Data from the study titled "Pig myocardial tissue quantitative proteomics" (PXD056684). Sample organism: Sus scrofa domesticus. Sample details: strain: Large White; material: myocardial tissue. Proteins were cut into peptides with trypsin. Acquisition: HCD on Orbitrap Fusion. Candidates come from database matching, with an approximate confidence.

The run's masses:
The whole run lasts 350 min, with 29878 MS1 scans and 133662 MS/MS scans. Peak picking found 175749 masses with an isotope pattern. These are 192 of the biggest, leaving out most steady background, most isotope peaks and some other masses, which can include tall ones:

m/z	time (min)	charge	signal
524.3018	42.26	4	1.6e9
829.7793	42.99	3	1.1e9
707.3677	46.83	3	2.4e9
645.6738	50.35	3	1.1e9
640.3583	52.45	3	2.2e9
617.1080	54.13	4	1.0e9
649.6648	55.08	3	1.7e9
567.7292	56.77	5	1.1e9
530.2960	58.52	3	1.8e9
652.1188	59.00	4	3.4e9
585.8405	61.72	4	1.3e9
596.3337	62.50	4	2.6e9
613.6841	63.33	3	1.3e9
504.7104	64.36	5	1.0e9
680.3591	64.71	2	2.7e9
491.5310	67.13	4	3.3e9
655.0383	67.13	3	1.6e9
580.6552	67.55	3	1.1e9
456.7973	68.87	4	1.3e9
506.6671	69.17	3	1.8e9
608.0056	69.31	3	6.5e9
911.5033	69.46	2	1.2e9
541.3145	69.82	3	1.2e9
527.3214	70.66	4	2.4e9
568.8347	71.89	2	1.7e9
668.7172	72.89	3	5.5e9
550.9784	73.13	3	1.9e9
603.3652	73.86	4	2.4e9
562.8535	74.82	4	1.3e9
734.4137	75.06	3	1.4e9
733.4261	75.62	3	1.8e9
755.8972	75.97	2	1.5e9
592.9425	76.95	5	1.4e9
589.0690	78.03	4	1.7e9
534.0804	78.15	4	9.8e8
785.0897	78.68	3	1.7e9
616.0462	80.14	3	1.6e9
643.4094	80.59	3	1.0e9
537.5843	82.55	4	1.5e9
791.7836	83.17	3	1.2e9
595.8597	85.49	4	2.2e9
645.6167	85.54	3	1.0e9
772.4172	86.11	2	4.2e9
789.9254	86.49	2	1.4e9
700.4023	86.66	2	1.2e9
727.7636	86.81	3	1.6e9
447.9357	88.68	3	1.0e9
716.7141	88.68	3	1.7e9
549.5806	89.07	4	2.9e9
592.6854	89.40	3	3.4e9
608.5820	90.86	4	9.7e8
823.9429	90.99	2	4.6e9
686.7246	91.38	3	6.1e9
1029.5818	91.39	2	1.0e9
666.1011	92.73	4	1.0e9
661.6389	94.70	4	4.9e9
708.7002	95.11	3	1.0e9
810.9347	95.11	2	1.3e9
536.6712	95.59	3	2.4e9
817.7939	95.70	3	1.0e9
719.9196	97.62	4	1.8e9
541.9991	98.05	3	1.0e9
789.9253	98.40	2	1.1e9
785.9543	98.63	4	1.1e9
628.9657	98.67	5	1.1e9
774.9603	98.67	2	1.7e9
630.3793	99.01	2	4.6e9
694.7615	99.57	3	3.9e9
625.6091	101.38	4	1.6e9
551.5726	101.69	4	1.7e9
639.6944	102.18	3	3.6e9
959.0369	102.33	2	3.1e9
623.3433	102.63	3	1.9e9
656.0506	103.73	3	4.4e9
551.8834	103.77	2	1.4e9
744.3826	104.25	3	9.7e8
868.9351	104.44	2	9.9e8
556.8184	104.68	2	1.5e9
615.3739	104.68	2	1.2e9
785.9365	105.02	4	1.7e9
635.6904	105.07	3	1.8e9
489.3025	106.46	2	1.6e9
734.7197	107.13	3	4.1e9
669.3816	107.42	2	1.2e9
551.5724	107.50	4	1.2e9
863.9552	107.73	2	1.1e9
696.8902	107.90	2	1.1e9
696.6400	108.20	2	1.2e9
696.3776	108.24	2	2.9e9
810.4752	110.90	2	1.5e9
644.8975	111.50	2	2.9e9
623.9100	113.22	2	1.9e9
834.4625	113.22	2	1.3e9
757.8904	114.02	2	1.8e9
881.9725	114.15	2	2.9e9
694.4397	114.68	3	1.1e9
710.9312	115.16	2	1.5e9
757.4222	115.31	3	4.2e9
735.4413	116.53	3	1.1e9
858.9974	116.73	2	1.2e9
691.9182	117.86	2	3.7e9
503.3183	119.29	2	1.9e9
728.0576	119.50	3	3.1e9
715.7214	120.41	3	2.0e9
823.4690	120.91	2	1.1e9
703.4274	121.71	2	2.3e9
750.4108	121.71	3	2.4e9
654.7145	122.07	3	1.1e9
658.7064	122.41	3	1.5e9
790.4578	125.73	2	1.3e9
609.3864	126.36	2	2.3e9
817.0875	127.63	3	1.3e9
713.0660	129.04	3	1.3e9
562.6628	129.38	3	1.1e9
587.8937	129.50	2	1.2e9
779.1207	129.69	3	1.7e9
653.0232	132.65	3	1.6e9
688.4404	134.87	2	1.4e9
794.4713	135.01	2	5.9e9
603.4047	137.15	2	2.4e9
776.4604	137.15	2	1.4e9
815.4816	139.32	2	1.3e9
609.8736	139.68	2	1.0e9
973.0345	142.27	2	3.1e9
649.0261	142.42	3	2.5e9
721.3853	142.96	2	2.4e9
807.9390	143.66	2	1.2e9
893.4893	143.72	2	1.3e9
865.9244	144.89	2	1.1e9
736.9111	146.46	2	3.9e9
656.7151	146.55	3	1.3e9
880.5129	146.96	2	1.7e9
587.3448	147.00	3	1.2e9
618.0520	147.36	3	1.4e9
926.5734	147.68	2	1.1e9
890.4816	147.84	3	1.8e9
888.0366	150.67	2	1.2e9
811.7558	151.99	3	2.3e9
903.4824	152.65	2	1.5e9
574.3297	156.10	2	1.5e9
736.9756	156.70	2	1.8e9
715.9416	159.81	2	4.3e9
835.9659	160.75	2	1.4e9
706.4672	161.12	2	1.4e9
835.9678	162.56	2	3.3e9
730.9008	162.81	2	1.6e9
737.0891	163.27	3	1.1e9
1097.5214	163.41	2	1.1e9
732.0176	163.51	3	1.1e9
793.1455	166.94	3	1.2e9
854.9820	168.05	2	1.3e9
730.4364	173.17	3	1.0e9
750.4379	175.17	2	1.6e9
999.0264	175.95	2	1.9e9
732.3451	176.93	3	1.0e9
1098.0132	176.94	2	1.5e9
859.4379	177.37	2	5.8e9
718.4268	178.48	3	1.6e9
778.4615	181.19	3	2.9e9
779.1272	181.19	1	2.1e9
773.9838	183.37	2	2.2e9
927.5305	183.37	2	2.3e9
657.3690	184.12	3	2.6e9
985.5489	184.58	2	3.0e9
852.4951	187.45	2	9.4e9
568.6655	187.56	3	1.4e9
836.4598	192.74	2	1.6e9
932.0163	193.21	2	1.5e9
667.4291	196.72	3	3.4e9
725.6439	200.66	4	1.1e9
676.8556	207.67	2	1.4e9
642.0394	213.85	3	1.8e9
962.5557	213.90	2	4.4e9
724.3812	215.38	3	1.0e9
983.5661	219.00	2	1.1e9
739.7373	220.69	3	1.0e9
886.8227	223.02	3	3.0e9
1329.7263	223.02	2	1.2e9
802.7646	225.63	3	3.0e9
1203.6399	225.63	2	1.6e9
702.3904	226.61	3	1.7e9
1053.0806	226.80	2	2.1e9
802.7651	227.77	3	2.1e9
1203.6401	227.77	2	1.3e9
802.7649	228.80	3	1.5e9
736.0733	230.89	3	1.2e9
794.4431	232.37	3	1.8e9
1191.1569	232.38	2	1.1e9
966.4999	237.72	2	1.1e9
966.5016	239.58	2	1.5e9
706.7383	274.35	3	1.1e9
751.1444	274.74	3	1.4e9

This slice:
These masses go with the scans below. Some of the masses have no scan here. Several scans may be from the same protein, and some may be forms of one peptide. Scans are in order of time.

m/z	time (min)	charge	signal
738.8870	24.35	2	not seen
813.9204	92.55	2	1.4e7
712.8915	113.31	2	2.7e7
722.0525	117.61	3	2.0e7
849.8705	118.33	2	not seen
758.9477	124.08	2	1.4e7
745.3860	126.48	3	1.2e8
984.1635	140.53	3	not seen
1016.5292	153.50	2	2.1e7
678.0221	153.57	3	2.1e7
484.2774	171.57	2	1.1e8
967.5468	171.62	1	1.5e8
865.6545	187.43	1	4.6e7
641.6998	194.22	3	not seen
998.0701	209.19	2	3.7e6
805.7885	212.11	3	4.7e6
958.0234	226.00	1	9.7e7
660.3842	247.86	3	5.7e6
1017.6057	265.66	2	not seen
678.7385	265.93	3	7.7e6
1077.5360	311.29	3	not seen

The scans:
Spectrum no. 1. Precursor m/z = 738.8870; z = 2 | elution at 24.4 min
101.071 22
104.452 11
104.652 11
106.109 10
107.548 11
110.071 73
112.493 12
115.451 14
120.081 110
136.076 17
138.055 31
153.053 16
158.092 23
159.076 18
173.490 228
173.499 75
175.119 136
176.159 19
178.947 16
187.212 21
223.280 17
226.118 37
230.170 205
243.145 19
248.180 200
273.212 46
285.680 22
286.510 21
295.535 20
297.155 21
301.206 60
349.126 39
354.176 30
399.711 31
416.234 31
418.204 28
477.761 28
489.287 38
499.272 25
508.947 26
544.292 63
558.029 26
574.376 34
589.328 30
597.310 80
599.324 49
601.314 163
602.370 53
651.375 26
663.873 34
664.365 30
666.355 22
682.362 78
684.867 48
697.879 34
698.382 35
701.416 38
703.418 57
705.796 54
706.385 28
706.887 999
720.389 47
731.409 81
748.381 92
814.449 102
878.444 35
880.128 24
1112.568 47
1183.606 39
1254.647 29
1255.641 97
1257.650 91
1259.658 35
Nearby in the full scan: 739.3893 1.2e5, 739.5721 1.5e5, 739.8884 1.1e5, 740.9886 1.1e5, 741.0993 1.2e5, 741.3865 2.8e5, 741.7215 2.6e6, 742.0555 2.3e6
Candidate sequences:
  (+229.16)-ASTIEM(+15.99)PQQAR [fairly confident]
What each peak is: 706.887 is prec-CH4SO++, 230.170 is cleaved tag, 175.119 is y1, 814.449 is b6-CH4SO, 731.409 is b5, 682.362 is y6-CH4SO, 301.206 is b1, 703.418 is a5, 602.370 is b4, 599.324 is y5, 1112.568 is y10-CH4SO, 273.212 is a1, 489.287 is b3, 878.444 is b6, 574.376 is a4, 158.092 is y1-NH3, 101.071 is imm. Q

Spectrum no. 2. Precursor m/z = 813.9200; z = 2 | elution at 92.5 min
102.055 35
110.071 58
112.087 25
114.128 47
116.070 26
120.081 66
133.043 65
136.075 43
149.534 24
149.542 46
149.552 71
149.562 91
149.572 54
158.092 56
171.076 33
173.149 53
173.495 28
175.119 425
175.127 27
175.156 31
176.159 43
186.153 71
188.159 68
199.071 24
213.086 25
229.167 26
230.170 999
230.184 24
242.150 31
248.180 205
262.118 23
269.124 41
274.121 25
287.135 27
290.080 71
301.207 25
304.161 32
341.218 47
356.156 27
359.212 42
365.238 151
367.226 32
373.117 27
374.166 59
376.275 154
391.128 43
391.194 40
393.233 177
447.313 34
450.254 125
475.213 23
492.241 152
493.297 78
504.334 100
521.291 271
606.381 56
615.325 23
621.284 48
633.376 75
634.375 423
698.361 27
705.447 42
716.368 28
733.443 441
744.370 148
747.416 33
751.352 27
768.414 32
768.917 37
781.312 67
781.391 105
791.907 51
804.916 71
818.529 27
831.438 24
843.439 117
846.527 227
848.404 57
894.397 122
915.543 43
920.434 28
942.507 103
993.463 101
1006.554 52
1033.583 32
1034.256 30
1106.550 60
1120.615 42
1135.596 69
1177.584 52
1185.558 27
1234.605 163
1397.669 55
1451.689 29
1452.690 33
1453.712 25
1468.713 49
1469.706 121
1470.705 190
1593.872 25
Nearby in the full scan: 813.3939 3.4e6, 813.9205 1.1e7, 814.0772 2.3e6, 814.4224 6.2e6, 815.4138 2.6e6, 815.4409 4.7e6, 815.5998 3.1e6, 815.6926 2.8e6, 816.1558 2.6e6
Candidate sequences:
  (+229.16)-YGALVIC(+57.02)ETSER [confident]
What each peak is: 230.170 is cleaved tag, 733.443 is b5, 175.119 is y1, 634.375 is b4, 521.291 is b3, 846.527 is b6, 393.233 is b1, 1234.605 is y11, 492.241 is y4, 365.238 is a1, 450.254 is b2, 894.397 is y7, 993.463 is y8, 493.297 is a3, 804.916 is prec-H2O++, 290.080 is int C(+57.02)E, 1135.596 is b8, 781.312 is y6, 133.043 is imm. C(cam), 1106.550 is y9, 374.166 is y3-NH3, 606.381 is a4, 158.092 is y1-NH3, 1006.554 is b7, 1177.584 is y10, 621.284 is y5, 341.218 is int GALV, 136.075 is imm. Y, 391.128 is int C(+57.02)ET, 705.447 is a5, 391.194 is y3, 102.055 is imm. E, 304.161 is y2, 242.150 is int GAL, 373.117 is int C(+57.02)ET-H2O, 818.529 is a6, 287.135 is y2-NH3, 274.121 is int IC(+57.02), 112.087 is imm. R-NH3, 475.213 is y4-NH3

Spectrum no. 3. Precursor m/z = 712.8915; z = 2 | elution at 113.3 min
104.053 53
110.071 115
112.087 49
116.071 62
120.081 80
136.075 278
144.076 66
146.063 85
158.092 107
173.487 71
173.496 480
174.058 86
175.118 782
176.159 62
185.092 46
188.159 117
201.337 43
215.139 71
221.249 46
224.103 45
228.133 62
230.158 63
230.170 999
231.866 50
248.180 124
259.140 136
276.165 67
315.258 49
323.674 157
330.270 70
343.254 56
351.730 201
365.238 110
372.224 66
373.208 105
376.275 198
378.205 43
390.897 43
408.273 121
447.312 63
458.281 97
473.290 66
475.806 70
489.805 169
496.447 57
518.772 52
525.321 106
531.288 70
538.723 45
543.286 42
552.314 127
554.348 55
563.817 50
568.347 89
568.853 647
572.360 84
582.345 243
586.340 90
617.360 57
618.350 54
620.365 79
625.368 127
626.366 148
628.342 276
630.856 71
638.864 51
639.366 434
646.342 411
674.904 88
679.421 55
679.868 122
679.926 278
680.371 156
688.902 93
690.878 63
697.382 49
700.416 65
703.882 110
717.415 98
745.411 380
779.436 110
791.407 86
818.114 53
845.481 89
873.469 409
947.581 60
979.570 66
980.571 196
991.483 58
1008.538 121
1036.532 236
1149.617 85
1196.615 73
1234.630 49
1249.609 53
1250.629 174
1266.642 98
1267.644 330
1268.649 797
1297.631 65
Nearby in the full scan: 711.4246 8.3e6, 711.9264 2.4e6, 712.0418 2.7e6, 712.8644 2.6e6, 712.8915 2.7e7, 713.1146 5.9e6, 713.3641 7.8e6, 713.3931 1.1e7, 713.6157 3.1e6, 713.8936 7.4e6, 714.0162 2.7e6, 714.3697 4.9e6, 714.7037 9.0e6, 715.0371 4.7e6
Candidate sequences:
  (+42.01)-MDK(+229.16)VQYLTR [confident]
What each peak is: 230.170 is cleaved tag, 175.118 is y1, 568.853 is y7++, 646.342 is b3, 873.469 is b5, 745.411 is b4, 136.075 is imm. Y, 1036.532 is b6, 680.371 is y5, 626.366 is y8++, 259.140 is y2-NH3, 552.314 is y4, 1008.538 is a6, 779.436 is y6, 703.882 is prec-H2O++, 158.092 is y1-NH3, 373.208 is b4++, 717.415 is a4, 174.058 is b1, 146.063 is a1, 1149.617 is b7, 572.360 is int DK(+229.16)V, 276.165 is y2, 372.224 is y3-NH3, 700.416 is int DK(+229.16)VQ, 617.360 is y8-H2O++, 618.350 is a3, 104.053 is imm. M, 518.772 is b6++, 112.087 is imm. R-NH3, 378.205 is int YLT

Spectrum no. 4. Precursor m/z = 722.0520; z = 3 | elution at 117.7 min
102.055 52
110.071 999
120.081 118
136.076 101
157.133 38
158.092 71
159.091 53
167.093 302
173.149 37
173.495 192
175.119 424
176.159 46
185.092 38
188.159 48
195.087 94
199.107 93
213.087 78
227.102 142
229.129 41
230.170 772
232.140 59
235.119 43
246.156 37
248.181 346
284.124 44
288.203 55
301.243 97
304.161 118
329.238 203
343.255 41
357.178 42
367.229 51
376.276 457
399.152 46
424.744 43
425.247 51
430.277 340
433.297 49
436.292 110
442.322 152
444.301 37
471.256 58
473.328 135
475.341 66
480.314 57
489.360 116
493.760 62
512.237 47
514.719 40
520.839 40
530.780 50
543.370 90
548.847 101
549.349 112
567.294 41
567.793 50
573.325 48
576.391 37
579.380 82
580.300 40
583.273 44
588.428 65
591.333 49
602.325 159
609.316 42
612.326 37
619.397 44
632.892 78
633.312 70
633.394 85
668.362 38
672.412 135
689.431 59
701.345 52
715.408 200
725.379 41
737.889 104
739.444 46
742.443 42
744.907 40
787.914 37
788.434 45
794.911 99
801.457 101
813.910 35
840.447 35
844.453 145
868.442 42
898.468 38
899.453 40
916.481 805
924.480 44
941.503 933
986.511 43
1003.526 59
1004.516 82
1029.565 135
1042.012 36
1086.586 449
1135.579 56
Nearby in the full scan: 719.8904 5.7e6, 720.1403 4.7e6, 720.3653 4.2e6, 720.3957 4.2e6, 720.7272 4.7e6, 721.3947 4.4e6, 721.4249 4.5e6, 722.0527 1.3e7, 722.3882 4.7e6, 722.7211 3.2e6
Candidate sequences:
  (+229.16)-VLTEEDIGHPEIGDAIAR [confident]
What each peak is: 110.071 is imm. H, 941.503 is y9, 916.481 is b6, 230.170 is cleaved tag, 1086.586 is b8, 175.119 is y1, 430.277 is y4, 167.093 is int GH-CO, 329.238 is b1, 715.408 is y7, 602.325 is y6, 442.322 is b2, 844.453 is y8, 227.102 is int PE, 672.412 is b4, 1029.565 is b7, 801.457 is b5, 301.243 is a1, 195.087 is int GH, 199.107 is int PE-CO, 543.370 is b3, 158.092 is y1-NH3, 471.256 is y9++, 1135.579 is y11, 102.055 is imm. E, 530.780 is y10-H2O++, 512.237 is int PEIGD, 583.273 is int PEIGDA, 924.480 is y9-NH3, 986.511 is b17-H2O++, 235.119 is int HP, 357.178 is int IGDA, 229.129 is y2-NH3, 725.379 is b11++, 898.468 is b6-H2O, 246.156 is y2, 612.326 is b9++

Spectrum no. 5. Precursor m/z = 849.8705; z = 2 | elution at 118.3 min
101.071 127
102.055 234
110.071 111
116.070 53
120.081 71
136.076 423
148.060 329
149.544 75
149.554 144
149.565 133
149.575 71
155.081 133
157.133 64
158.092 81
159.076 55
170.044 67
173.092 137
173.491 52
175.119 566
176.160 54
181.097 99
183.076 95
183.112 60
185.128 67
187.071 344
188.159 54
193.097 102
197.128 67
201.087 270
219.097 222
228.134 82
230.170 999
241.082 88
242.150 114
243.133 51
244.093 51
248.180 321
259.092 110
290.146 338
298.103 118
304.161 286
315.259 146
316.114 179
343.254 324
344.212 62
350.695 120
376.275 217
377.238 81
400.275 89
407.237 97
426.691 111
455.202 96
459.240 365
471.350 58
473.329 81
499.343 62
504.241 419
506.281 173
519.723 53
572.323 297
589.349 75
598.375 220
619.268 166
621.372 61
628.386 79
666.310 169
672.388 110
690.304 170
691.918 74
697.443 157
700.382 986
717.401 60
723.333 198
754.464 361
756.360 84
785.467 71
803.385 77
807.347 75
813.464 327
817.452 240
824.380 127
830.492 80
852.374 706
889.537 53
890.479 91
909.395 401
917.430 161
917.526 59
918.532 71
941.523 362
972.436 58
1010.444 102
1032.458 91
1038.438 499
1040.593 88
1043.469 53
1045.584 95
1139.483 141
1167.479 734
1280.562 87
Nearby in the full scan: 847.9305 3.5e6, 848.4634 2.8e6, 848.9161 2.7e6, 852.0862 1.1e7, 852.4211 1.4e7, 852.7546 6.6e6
Candidate sequences:
  (+229.16)-FEC(+57.02)GEGEELAEAE [confident]
What each peak is: 230.170 is cleaved tag, 1167.479 is b8, 852.374 is b5, 1038.438 is b7, 909.395 is b6, 148.060 is y1, 201.087 is y2-H2O, 102.055 is imm. E, 219.097 is y2, 723.333 is b4, 316.114 is int EGE, 506.281 is b2, 666.310 is b3, 1139.483 is a8, 824.380 is a5, 298.103 is int EGE-H2O, 1010.444 is a7, 1280.562 is b9, 377.238 is b1, 120.081 is imm. F, 244.093 is int GEG

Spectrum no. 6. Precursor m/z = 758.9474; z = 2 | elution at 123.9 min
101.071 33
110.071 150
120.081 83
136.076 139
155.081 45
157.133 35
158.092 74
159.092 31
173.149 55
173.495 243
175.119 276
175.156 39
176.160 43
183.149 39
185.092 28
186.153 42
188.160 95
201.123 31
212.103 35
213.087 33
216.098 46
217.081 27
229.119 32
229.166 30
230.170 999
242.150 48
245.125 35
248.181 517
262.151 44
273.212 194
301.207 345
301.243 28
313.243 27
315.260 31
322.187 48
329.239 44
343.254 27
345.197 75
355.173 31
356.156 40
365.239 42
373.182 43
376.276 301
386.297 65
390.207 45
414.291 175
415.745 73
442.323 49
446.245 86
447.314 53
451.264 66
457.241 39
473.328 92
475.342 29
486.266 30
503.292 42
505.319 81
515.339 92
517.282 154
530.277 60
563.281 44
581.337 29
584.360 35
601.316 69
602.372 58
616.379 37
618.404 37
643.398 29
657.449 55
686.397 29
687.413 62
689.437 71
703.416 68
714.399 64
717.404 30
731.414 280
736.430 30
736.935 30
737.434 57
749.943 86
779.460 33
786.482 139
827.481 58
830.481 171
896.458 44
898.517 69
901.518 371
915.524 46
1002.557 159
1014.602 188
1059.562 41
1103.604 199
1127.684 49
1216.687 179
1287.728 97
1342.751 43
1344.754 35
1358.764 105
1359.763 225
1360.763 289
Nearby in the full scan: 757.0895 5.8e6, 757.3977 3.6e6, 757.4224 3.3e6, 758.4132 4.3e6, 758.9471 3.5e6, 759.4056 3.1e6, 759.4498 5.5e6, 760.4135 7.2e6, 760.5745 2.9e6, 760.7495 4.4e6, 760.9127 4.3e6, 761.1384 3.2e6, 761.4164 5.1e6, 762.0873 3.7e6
Candidate sequences:
  (+229.16)-ALTSEVALLQSR [confident]
What each peak is: 230.170 is cleaved tag, 901.518 is b7, 301.207 is b1, 731.414 is b5, 175.119 is y1, 1103.604 is y10, 273.212 is a1, 1014.602 is b8, 1216.687 is y11, 414.291 is b2, 830.481 is b6, 1002.557 is y9, 786.482 is y7, 515.339 is b3, 749.943 is prec-H2O++, 158.092 is y1-NH3, 703.416 is a5, 386.297 is a2, 687.413 is y6, 602.372 is b4, 1127.684 is b9, 915.524 is y8, 390.207 is y3, 262.151 is y2, 373.182 is y3-NH3, 503.292 is y4, 616.379 is y5, 245.125 is y2-NH3, 584.360 is b4-H2O, 101.071 is imm. Q, 486.266 is y4-NH3

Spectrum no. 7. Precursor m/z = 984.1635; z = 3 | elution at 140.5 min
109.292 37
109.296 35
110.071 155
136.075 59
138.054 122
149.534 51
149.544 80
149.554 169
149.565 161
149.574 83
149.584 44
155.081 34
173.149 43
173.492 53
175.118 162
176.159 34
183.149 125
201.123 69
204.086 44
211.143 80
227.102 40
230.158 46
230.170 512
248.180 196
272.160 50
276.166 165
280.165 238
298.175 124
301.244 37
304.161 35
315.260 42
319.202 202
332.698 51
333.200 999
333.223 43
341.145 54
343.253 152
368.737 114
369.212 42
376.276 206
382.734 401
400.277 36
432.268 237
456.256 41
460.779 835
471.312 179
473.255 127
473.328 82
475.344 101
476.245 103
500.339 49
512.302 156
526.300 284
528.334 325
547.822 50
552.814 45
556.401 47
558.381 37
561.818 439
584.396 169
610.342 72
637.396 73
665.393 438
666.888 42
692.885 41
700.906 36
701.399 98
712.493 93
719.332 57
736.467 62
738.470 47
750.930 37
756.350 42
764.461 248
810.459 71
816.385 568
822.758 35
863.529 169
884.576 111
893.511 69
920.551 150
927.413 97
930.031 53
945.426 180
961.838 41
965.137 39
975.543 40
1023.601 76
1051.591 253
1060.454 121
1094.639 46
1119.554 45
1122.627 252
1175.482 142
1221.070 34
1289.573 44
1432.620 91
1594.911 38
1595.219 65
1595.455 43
Candidate sequences:
  (+229.16)-LGQHVVGMAPLSVGSLDDEPGGEAETR [confident]
What each peak is: 333.200 is b4++, 460.779 is b7++, 816.385 is y8, 230.170 is cleaved tag, 561.818 is b9++, 665.393 is b4, 382.734 is b5++, 528.334 is b3, 526.300 is b8++, 1051.591 is b8, 1122.627 is b9, 764.461 is b5, 280.165 is int PLS-H2O, 432.268 is b6++, 945.426 is y9, 863.529 is b6, 276.166 is y2, 175.118 is y1, 110.071 is imm. H, 343.253 is b1, 920.551 is b7, 1175.482 is y11, 183.149 is int PL-CO, 298.175 is int PLS, 1060.454 is y10, 476.245 is y4, 701.399 is b12-H2O++, 927.413 is y9-H2O, 1432.620 is y14, 211.143 is int PL, 1023.601 is a8, 637.396 is a4, 610.342 is b10++, 201.123 is int LS, 736.467 is a5, 719.332 is y7, 341.145 is int EPGG, 500.339 is a3, 1094.639 is a9, 552.814 is b9-H2O++, 666.888 is b11++, 315.260 is a1, 369.212 is int APLS, 227.102 is int EP, 750.930 is b13-H2O++, 400.277 is b2, 155.081 is int PG

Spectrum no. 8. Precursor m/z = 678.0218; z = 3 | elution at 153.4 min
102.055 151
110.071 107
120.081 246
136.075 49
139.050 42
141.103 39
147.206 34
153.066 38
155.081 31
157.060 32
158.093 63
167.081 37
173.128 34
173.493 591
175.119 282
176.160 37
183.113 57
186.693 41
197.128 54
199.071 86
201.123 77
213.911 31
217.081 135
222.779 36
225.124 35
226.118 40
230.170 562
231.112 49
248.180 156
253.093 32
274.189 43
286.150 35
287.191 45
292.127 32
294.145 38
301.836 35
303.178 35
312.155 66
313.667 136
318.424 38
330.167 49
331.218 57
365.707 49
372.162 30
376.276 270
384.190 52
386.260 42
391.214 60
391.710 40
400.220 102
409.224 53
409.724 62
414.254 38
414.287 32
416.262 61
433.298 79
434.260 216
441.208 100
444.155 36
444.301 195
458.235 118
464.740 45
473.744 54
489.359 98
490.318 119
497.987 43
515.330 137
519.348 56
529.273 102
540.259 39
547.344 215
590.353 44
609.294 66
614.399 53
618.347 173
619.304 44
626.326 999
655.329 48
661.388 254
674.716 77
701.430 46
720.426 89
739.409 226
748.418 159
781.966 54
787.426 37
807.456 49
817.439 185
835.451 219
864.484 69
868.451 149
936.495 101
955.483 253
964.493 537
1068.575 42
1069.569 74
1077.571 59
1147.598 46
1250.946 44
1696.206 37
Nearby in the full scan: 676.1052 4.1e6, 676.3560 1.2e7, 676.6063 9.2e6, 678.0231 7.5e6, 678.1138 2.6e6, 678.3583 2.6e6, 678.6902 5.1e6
Candidate sequences:
  (+229.16)-GFLNSSELSELPAGPER [confident]
What each peak is: 626.326 is y6, 230.170 is cleaved tag, 964.493 is b7, 175.119 is y1, 661.388 is b4, 955.483 is y9, 120.081 is imm. F, 739.409 is y7, 835.451 is b6, 434.260 is b2, 547.344 is b3, 817.439 is b6-H2O, 748.418 is b5, 102.055 is imm. E, 868.451 is y8, 313.667 is y6++, 217.081 is int SE, 458.235 is y4, 529.273 is y5, 936.495 is a7, 441.208 is y4-NH3, 720.426 is a5, 199.071 is int SE-H2O, 201.123 is int LS, 312.155 is int SEL-H2O, 609.294 is y6-NH3, 158.093 is y1-NH3, 1077.571 is b8, 183.113 is int LS-H2O, 519.348 is a3, 384.190 is y3-NH3, 807.456 is a6, 330.167 is int SEL, 287.191 is b1, 1068.575 is y10, 226.118 is int PAG, 286.150 is y2-H2O, 173.128 is int LS-CO, 155.081 is int GP

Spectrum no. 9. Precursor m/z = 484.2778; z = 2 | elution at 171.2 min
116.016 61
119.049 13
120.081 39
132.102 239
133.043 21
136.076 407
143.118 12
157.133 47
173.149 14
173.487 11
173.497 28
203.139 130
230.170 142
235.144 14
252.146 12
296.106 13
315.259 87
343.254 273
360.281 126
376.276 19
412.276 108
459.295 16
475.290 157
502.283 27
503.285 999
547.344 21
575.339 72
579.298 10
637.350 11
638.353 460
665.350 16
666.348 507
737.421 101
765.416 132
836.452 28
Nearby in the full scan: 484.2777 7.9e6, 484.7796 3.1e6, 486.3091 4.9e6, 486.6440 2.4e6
Candidate sequences:
  (+229.16)-LFGM(+15.99)AAL [confident]
What each peak is: 343.254 is b1, 132.102 is y1, 230.170 is cleaved tag, 765.416 is b5, 203.139 is y2, 737.421 is a5, 315.259 is a1, 120.081 is imm. F, 836.452 is b6, 547.344 is b3

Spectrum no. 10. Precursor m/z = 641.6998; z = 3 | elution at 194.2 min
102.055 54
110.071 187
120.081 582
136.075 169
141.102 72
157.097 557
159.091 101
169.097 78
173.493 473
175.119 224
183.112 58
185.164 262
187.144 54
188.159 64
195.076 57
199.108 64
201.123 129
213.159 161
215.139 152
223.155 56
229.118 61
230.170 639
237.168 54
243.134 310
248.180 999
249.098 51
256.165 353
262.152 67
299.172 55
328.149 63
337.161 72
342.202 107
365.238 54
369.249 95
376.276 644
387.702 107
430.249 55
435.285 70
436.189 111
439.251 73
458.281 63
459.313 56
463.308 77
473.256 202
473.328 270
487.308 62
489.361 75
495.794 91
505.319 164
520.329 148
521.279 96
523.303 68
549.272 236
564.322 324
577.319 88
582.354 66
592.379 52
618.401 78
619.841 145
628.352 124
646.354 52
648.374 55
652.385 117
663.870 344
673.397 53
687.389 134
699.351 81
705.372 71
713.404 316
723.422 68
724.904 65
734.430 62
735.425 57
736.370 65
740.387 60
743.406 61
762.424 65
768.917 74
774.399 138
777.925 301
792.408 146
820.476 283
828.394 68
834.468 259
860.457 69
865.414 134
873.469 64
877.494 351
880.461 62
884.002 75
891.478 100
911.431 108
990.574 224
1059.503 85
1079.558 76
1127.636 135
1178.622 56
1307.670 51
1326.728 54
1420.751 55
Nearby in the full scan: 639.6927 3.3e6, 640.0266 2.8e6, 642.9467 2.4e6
Candidate sequences:
  (+229.16)-EAFQSVVLPAFEK(+229.16) [fairly confident]
What each peak is: 376.276 is y1, 230.170 is cleaved tag, 120.081 is imm. F, 820.476 is y5, 505.319 is y2, 792.408 is b5, 774.399 is b5-H2O, 652.385 is y3, 891.478 is b6, 577.319 is b3, 705.372 is b4, 723.422 is y4, 873.469 is b6-H2O, 458.281 is y6-H2O++, 487.308 is y2-H2O, 430.249 is b2, 102.055 is imm. E

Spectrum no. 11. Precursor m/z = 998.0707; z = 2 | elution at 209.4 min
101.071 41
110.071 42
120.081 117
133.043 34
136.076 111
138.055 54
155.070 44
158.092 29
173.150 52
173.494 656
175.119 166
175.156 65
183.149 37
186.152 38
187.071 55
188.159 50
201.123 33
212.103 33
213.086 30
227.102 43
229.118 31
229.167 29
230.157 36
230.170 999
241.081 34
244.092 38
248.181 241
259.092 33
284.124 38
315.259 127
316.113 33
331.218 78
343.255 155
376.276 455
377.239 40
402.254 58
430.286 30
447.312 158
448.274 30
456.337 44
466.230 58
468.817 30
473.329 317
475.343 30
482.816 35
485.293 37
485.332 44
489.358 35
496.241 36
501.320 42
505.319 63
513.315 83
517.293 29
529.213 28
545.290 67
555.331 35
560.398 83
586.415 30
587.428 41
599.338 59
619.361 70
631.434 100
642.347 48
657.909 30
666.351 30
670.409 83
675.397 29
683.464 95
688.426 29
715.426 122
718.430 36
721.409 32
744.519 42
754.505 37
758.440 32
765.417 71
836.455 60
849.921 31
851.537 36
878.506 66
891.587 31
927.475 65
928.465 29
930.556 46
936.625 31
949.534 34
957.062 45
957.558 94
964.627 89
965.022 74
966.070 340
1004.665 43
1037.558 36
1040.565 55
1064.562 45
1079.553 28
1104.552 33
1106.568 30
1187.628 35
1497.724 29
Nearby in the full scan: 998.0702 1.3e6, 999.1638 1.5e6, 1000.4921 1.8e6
Candidate sequences:
  (+229.16)-TAM(+15.99)NVNDLFLAIAK(+229.16) [confident]
What each peak is: 230.170 is cleaved tag, 376.276 is y1, 966.070 is prec-CH4SO++, 447.312 is y2, 120.081 is imm. F, 631.434 is y4, 560.398 is y3, 331.218 is b1, 927.475 is b7-CH4SO, 599.338 is b4-CH4SO, 402.254 is b2, 1004.665 is y7, 744.519 is y5, 485.293 is b3-CH4SO, 1187.628 is b9-CH4SO, 1104.552 is b8, 891.587 is y6, 657.909 is y10-H2O++, 430.286 is y2-NH3

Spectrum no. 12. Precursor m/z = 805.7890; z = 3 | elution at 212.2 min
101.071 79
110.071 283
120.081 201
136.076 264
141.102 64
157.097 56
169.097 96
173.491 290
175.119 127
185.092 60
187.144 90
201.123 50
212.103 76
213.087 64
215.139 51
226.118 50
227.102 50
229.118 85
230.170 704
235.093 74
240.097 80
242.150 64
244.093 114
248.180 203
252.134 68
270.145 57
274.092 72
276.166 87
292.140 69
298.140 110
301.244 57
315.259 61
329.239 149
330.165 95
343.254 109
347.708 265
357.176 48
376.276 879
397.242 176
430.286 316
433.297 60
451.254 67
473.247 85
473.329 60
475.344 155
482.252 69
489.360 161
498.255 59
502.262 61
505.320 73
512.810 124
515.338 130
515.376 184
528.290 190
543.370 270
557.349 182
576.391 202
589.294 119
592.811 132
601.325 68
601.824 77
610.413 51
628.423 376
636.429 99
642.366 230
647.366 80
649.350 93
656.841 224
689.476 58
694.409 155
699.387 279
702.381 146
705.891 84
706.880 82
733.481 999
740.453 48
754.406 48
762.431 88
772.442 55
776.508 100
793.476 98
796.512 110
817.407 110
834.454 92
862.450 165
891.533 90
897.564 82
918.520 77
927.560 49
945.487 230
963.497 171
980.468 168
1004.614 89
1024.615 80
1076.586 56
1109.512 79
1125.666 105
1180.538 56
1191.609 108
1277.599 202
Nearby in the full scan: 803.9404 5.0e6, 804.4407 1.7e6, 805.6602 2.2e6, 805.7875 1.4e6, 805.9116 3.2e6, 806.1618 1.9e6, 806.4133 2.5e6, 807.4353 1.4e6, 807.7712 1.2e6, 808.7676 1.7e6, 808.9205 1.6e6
Candidate sequences:
  (+229.16)-LVDHVFDEQVIDSLTVK(+229.16) [confident]
What each peak is: 376.276 is y1, 230.170 is cleaved tag, 110.071 is imm. H, 347.708 is b4++, 656.841 is b9++, 576.391 is y3, 120.081 is imm. F, 528.290 is b7++, 557.349 is b3, 397.242 is b5++, 694.409 is b4, 475.344 is y2, 592.811 is b8++, 343.254 is b1, 776.508 is y5, 793.476 is b5, 891.533 is y6, 1004.614 is y7, 101.071 is imm. Q, 315.259 is a1, 689.476 is y4, 754.406 is b11-NH3++, 357.176 is int EQV

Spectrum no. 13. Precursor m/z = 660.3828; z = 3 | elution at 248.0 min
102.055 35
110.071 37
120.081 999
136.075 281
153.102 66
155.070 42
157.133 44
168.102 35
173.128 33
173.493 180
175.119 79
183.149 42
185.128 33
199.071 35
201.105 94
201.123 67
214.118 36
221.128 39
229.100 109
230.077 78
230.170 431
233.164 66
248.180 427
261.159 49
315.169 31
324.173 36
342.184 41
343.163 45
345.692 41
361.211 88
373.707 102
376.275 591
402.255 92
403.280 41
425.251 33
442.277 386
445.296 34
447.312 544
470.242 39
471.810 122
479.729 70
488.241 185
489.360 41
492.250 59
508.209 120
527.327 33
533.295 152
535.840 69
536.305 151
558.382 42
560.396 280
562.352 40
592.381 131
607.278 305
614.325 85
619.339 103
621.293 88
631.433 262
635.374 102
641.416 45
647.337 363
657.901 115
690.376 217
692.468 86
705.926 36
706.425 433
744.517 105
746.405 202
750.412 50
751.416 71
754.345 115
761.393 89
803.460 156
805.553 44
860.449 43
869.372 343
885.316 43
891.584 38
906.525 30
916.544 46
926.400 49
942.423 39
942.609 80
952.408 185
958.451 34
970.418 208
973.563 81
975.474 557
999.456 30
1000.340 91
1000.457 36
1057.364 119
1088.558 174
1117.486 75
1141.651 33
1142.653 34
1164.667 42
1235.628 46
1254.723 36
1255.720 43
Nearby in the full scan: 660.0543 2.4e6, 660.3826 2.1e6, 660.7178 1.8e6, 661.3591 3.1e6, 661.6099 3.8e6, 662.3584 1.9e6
Compared with scan 11, the neutral mass is about 16.00 Da lighter. The peaks in common include scan 11's b2, y1, y2, y3, y4, y5 and y6. Shifted by that mass: that scan's b8 to 1088.558.
Candidate sequences:
  (+229.16)-TAMNVNDLFLAIAK(+229.16) [confident]
What each peak is: 120.081 is imm. F, 376.275 is y1, 975.474 is b7, 447.312 is y2, 230.170 is cleaved tag, 647.337 is b4, 560.396 is y3, 631.433 is y4, 746.405 is b5, 1088.558 is b8, 533.295 is b3, 657.901 is y10-H2O++, 744.517 is y5, 619.339 is a4, 402.255 is b2, 1235.628 is b9, 343.163 is int NDL, 860.449 is b6, 891.584 is y6, 958.451 is b7-NH3

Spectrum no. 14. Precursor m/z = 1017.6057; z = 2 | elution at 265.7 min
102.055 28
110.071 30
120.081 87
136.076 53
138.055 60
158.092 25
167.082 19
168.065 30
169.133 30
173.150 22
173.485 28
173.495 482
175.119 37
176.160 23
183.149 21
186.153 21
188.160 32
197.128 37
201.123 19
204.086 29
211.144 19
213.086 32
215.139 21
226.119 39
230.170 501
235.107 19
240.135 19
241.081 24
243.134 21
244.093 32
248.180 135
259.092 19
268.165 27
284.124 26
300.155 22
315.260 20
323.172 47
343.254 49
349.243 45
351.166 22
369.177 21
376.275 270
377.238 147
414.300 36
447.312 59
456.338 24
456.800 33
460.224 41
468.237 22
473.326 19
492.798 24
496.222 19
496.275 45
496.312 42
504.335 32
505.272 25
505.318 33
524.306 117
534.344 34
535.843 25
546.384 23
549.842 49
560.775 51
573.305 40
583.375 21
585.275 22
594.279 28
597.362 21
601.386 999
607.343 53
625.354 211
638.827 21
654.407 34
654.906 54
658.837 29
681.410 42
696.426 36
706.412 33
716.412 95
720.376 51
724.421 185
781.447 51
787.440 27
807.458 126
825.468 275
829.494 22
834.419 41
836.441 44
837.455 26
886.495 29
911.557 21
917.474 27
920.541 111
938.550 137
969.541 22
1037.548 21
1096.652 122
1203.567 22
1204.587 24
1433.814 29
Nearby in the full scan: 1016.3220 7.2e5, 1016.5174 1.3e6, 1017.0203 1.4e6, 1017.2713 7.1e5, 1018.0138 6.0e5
Candidate sequences:
  (+229.16)-FFTVTLPVALDPGAK(+229.16) [confident]
What each peak is: 601.386 is y4, 230.170 is cleaved tag, 825.468 is b5, 376.275 is y1, 625.354 is b3, 724.421 is b4, 377.238 is b1, 938.550 is b6, 807.458 is b5-H2O, 1096.652 is y9, 524.306 is b2, 920.541 is b6-H2O, 716.412 is y5, 120.081 is imm. F, 447.312 is y2, 607.343 is b3-H2O, 496.275 is int PVALD, 349.243 is a1, 496.312 is a2, 226.119 is int PGA, 197.128 is int PV, 696.426 is y12-H2O++, 706.412 is b4-H2O, 213.086 is int DP, 504.335 is y3, 169.133 is int PV-CO, 1433.814 is b11, 268.165 is int PVA, 829.494 is y6, 300.155 is int ALD, 583.375 is y4-H2O, 215.139 is int TL, 183.149 is int LP-CO, 597.362 is a3, 201.123 is int TV, 211.144 is int LP

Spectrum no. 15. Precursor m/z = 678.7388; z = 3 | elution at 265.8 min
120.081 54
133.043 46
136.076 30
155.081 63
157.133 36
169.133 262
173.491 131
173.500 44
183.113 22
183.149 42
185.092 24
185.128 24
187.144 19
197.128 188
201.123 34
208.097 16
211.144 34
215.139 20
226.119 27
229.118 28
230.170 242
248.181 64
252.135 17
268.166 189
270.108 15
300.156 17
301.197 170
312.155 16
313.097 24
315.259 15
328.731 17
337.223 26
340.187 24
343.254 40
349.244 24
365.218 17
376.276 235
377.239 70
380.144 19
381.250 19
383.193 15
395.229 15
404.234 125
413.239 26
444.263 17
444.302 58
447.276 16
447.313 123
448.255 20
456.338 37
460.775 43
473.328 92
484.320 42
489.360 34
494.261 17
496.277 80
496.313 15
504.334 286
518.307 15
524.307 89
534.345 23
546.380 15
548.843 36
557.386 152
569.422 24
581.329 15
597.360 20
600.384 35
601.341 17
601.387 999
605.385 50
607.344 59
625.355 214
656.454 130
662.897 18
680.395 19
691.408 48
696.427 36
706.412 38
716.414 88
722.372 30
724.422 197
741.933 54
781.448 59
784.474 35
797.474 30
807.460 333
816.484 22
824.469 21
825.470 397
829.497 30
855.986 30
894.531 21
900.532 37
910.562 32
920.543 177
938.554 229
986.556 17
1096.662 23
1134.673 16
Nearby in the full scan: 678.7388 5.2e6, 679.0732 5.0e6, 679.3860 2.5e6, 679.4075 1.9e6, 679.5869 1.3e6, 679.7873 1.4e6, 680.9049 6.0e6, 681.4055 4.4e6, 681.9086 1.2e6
The same neutral mass as scan 14, in a different charge state and at about the same time. The peaks in common include scan 14's b6, y1, y2, y3, y4, y5, y6 and y9.
Candidate sequences:
  (+229.16)-FFTVTLPVALDPGAK(+229.16) [confident]
What each peak is: 601.387 is y4, 825.470 is b5, 807.460 is b5-H2O, 504.334 is y3, 169.133 is int PV-CO, 230.170 is cleaved tag, 376.276 is y1, 938.554 is b6, 625.355 is b3, 724.422 is b4, 268.166 is int PVA, 197.128 is int PV, 920.543 is b6-H2O, 301.197 is y4++, 447.313 is y2, 524.307 is b2, 716.414 is y5, 496.277 is int PVALD, 377.239 is b1, 155.081 is int PG, 607.344 is b3-H2O, 120.081 is imm. F, 183.149 is int LP-CO, 706.412 is b4-H2O, 900.532 is y7, 696.427 is y12-H2O++, 157.133 is int AL-CO, 211.144 is int LP, 201.123 is int TV, 910.562 is a6, 829.497 is y6, 797.474 is a5, 229.118 is int LD, 226.119 is int PGA, 185.128 is int AL, 349.244 is a1, 1096.662 is y9, 183.113 is int TV-H2O, 597.360 is a3, 215.139 is int TL, 187.144 is int TL-CO, 381.250 is int LPVA, 300.156 is int ALD, 1134.673 is b8, 383.193 is int LDPG, 496.313 is a2, 270.108 is int DPG

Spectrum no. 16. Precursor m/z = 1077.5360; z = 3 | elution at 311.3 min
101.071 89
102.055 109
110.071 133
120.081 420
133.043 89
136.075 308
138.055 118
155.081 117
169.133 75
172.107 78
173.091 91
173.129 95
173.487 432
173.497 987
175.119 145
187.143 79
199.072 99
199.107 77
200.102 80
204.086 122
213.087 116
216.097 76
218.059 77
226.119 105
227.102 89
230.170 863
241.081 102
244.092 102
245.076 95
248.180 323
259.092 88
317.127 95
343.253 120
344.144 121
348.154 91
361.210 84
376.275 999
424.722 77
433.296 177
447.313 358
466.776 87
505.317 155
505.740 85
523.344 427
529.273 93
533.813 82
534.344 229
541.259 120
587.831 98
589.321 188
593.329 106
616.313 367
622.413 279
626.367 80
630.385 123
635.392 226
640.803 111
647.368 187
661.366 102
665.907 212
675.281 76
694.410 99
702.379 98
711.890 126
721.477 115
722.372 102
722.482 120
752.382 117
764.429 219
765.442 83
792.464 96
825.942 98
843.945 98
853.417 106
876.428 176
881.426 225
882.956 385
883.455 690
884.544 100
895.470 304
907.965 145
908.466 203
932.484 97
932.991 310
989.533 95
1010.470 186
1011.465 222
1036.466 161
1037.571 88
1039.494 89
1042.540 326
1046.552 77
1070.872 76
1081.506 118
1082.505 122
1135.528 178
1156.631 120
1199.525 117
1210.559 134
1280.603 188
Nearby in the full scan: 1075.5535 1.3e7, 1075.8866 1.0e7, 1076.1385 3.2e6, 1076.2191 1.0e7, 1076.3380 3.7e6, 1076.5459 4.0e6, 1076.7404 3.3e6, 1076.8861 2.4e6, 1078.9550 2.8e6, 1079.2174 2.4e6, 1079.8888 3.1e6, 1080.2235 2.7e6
Candidate sequences:
  (+229.16)-MVEYEEAQAYADDNTLLFMETSAK(+229.16) via the M+3 peak [leaning]
  (+229.16)-MVEYEEAQAYADDN(+0.98)TLLFMETSAK(+229.16) via the M+2 peak [doubtful]
The extra dalton could be deamidation or an isotope peak.
What each peak is (first sequence): 376.275 is y1, 230.170 is cleaved tag, 120.081 is imm. F, 447.313 is y2, 1042.540 is y7, 136.075 is imm. Y, 895.470 is y6, 534.344 is y3, 635.392 is y4, 881.426 is b5, 1011.465 is b6 isotope, 764.429 is y5, 589.321 is b3, 1280.603 is b9, 1010.470 is b6, 1082.505 is b7 isotope, 1081.506 is b7, 752.382 is b4, 102.055 is imm. E, 101.071 is imm. Q, 361.210 is b1

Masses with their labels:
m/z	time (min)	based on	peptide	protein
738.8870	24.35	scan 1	(+229.16)-ASTIEM(+15.99)PQQAR	PLN
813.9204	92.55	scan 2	(+229.16)-YGALVIC(+57.02)ETSER	TSFM
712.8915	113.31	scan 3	(+42.01)-MDK(+229.16)VQYLTR	PLN
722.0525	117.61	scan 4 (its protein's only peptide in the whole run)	(+229.16)-VLTEEDIGHPEIGDAIAR	Farnesyl pyrophosphate synthase (A0A481DNJ7) (rests on one peptide)
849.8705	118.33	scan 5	(+229.16)-FEC(+57.02)GEGEELAEAE	TSFM
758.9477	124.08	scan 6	(+229.16)-ALTSEVALLQSR	RPN1
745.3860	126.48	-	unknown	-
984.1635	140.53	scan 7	(+229.16)-LGQHVVGMAPLSVGSLDDEPGGEAETR	TSFM
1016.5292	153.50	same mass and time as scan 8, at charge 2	(+229.16)-GFLNSSELSELPAGPER	TSFM
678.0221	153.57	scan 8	(+229.16)-GFLNSSELSELPAGPER	TSFM
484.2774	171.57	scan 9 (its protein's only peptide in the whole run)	(+229.16)-LFGM(+15.99)AAL	Olfactory receptor (A0A4X1T3W8) (rests on one peptide)
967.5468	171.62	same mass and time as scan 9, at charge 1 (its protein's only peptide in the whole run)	(+229.16)-LFGM(+15.99)AAL	Olfactory receptor (A0A4X1T3W8) (rests on one peptide)
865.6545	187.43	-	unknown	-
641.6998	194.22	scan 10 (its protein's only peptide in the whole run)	(+229.16)-EAFQSVVLPAFEK(+229.16)	EDC4 (rests on one peptide)
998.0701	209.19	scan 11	(+229.16)-TAM(+15.99)NVNDLFLAIAK(+229.16)	RAB5B
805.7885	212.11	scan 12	(+229.16)-LVDHVFDEQVIDSLTVK(+229.16)	RPN1
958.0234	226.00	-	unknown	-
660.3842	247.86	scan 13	(+229.16)-TAMNVNDLFLAIAK(+229.16)	RAB5B
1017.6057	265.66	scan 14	(+229.16)-FFTVTLPVALDPGAK(+229.16)	RPN1
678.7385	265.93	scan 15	(+229.16)-FFTVTLPVALDPGAK(+229.16)	RPN1
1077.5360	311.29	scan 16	(+229.16)-MVEYEEAQAYADDNTLLFMETSAK(+229.16) via the M+3 peak (uncertain)	RAB5B

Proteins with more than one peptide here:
- Scans 1 and 3: 2 peptides of Phospholamban (PLN, P61013). These scans cover residues 1-9 and 15-25 of its 52 residues.
- Scans 2, 5, 7 and 8: 4 peptides of Elongation factor Ts, mitochondrial (TSFM, A0A8D1KUS8). These scans cover residues 220-236, 292-303, 314-340 and 371-383 of its 383 residues.
- Scans 6, 12, 14 and 15: 3 peptides of Dolichyl-diphosphooligosaccharide--protein glycosyltransferase subunit 1 (RPN1, Q9GMB0). These scans cover residues 113-127, 356-372 and 526-537 of its 608 residues.
- Scans 11, 13 and 16: 2 peptides of Cyclin dependent kinase 2 (RAB5B, A0A8D1P3C1). These scans cover residues 282-319 of its 355 residues.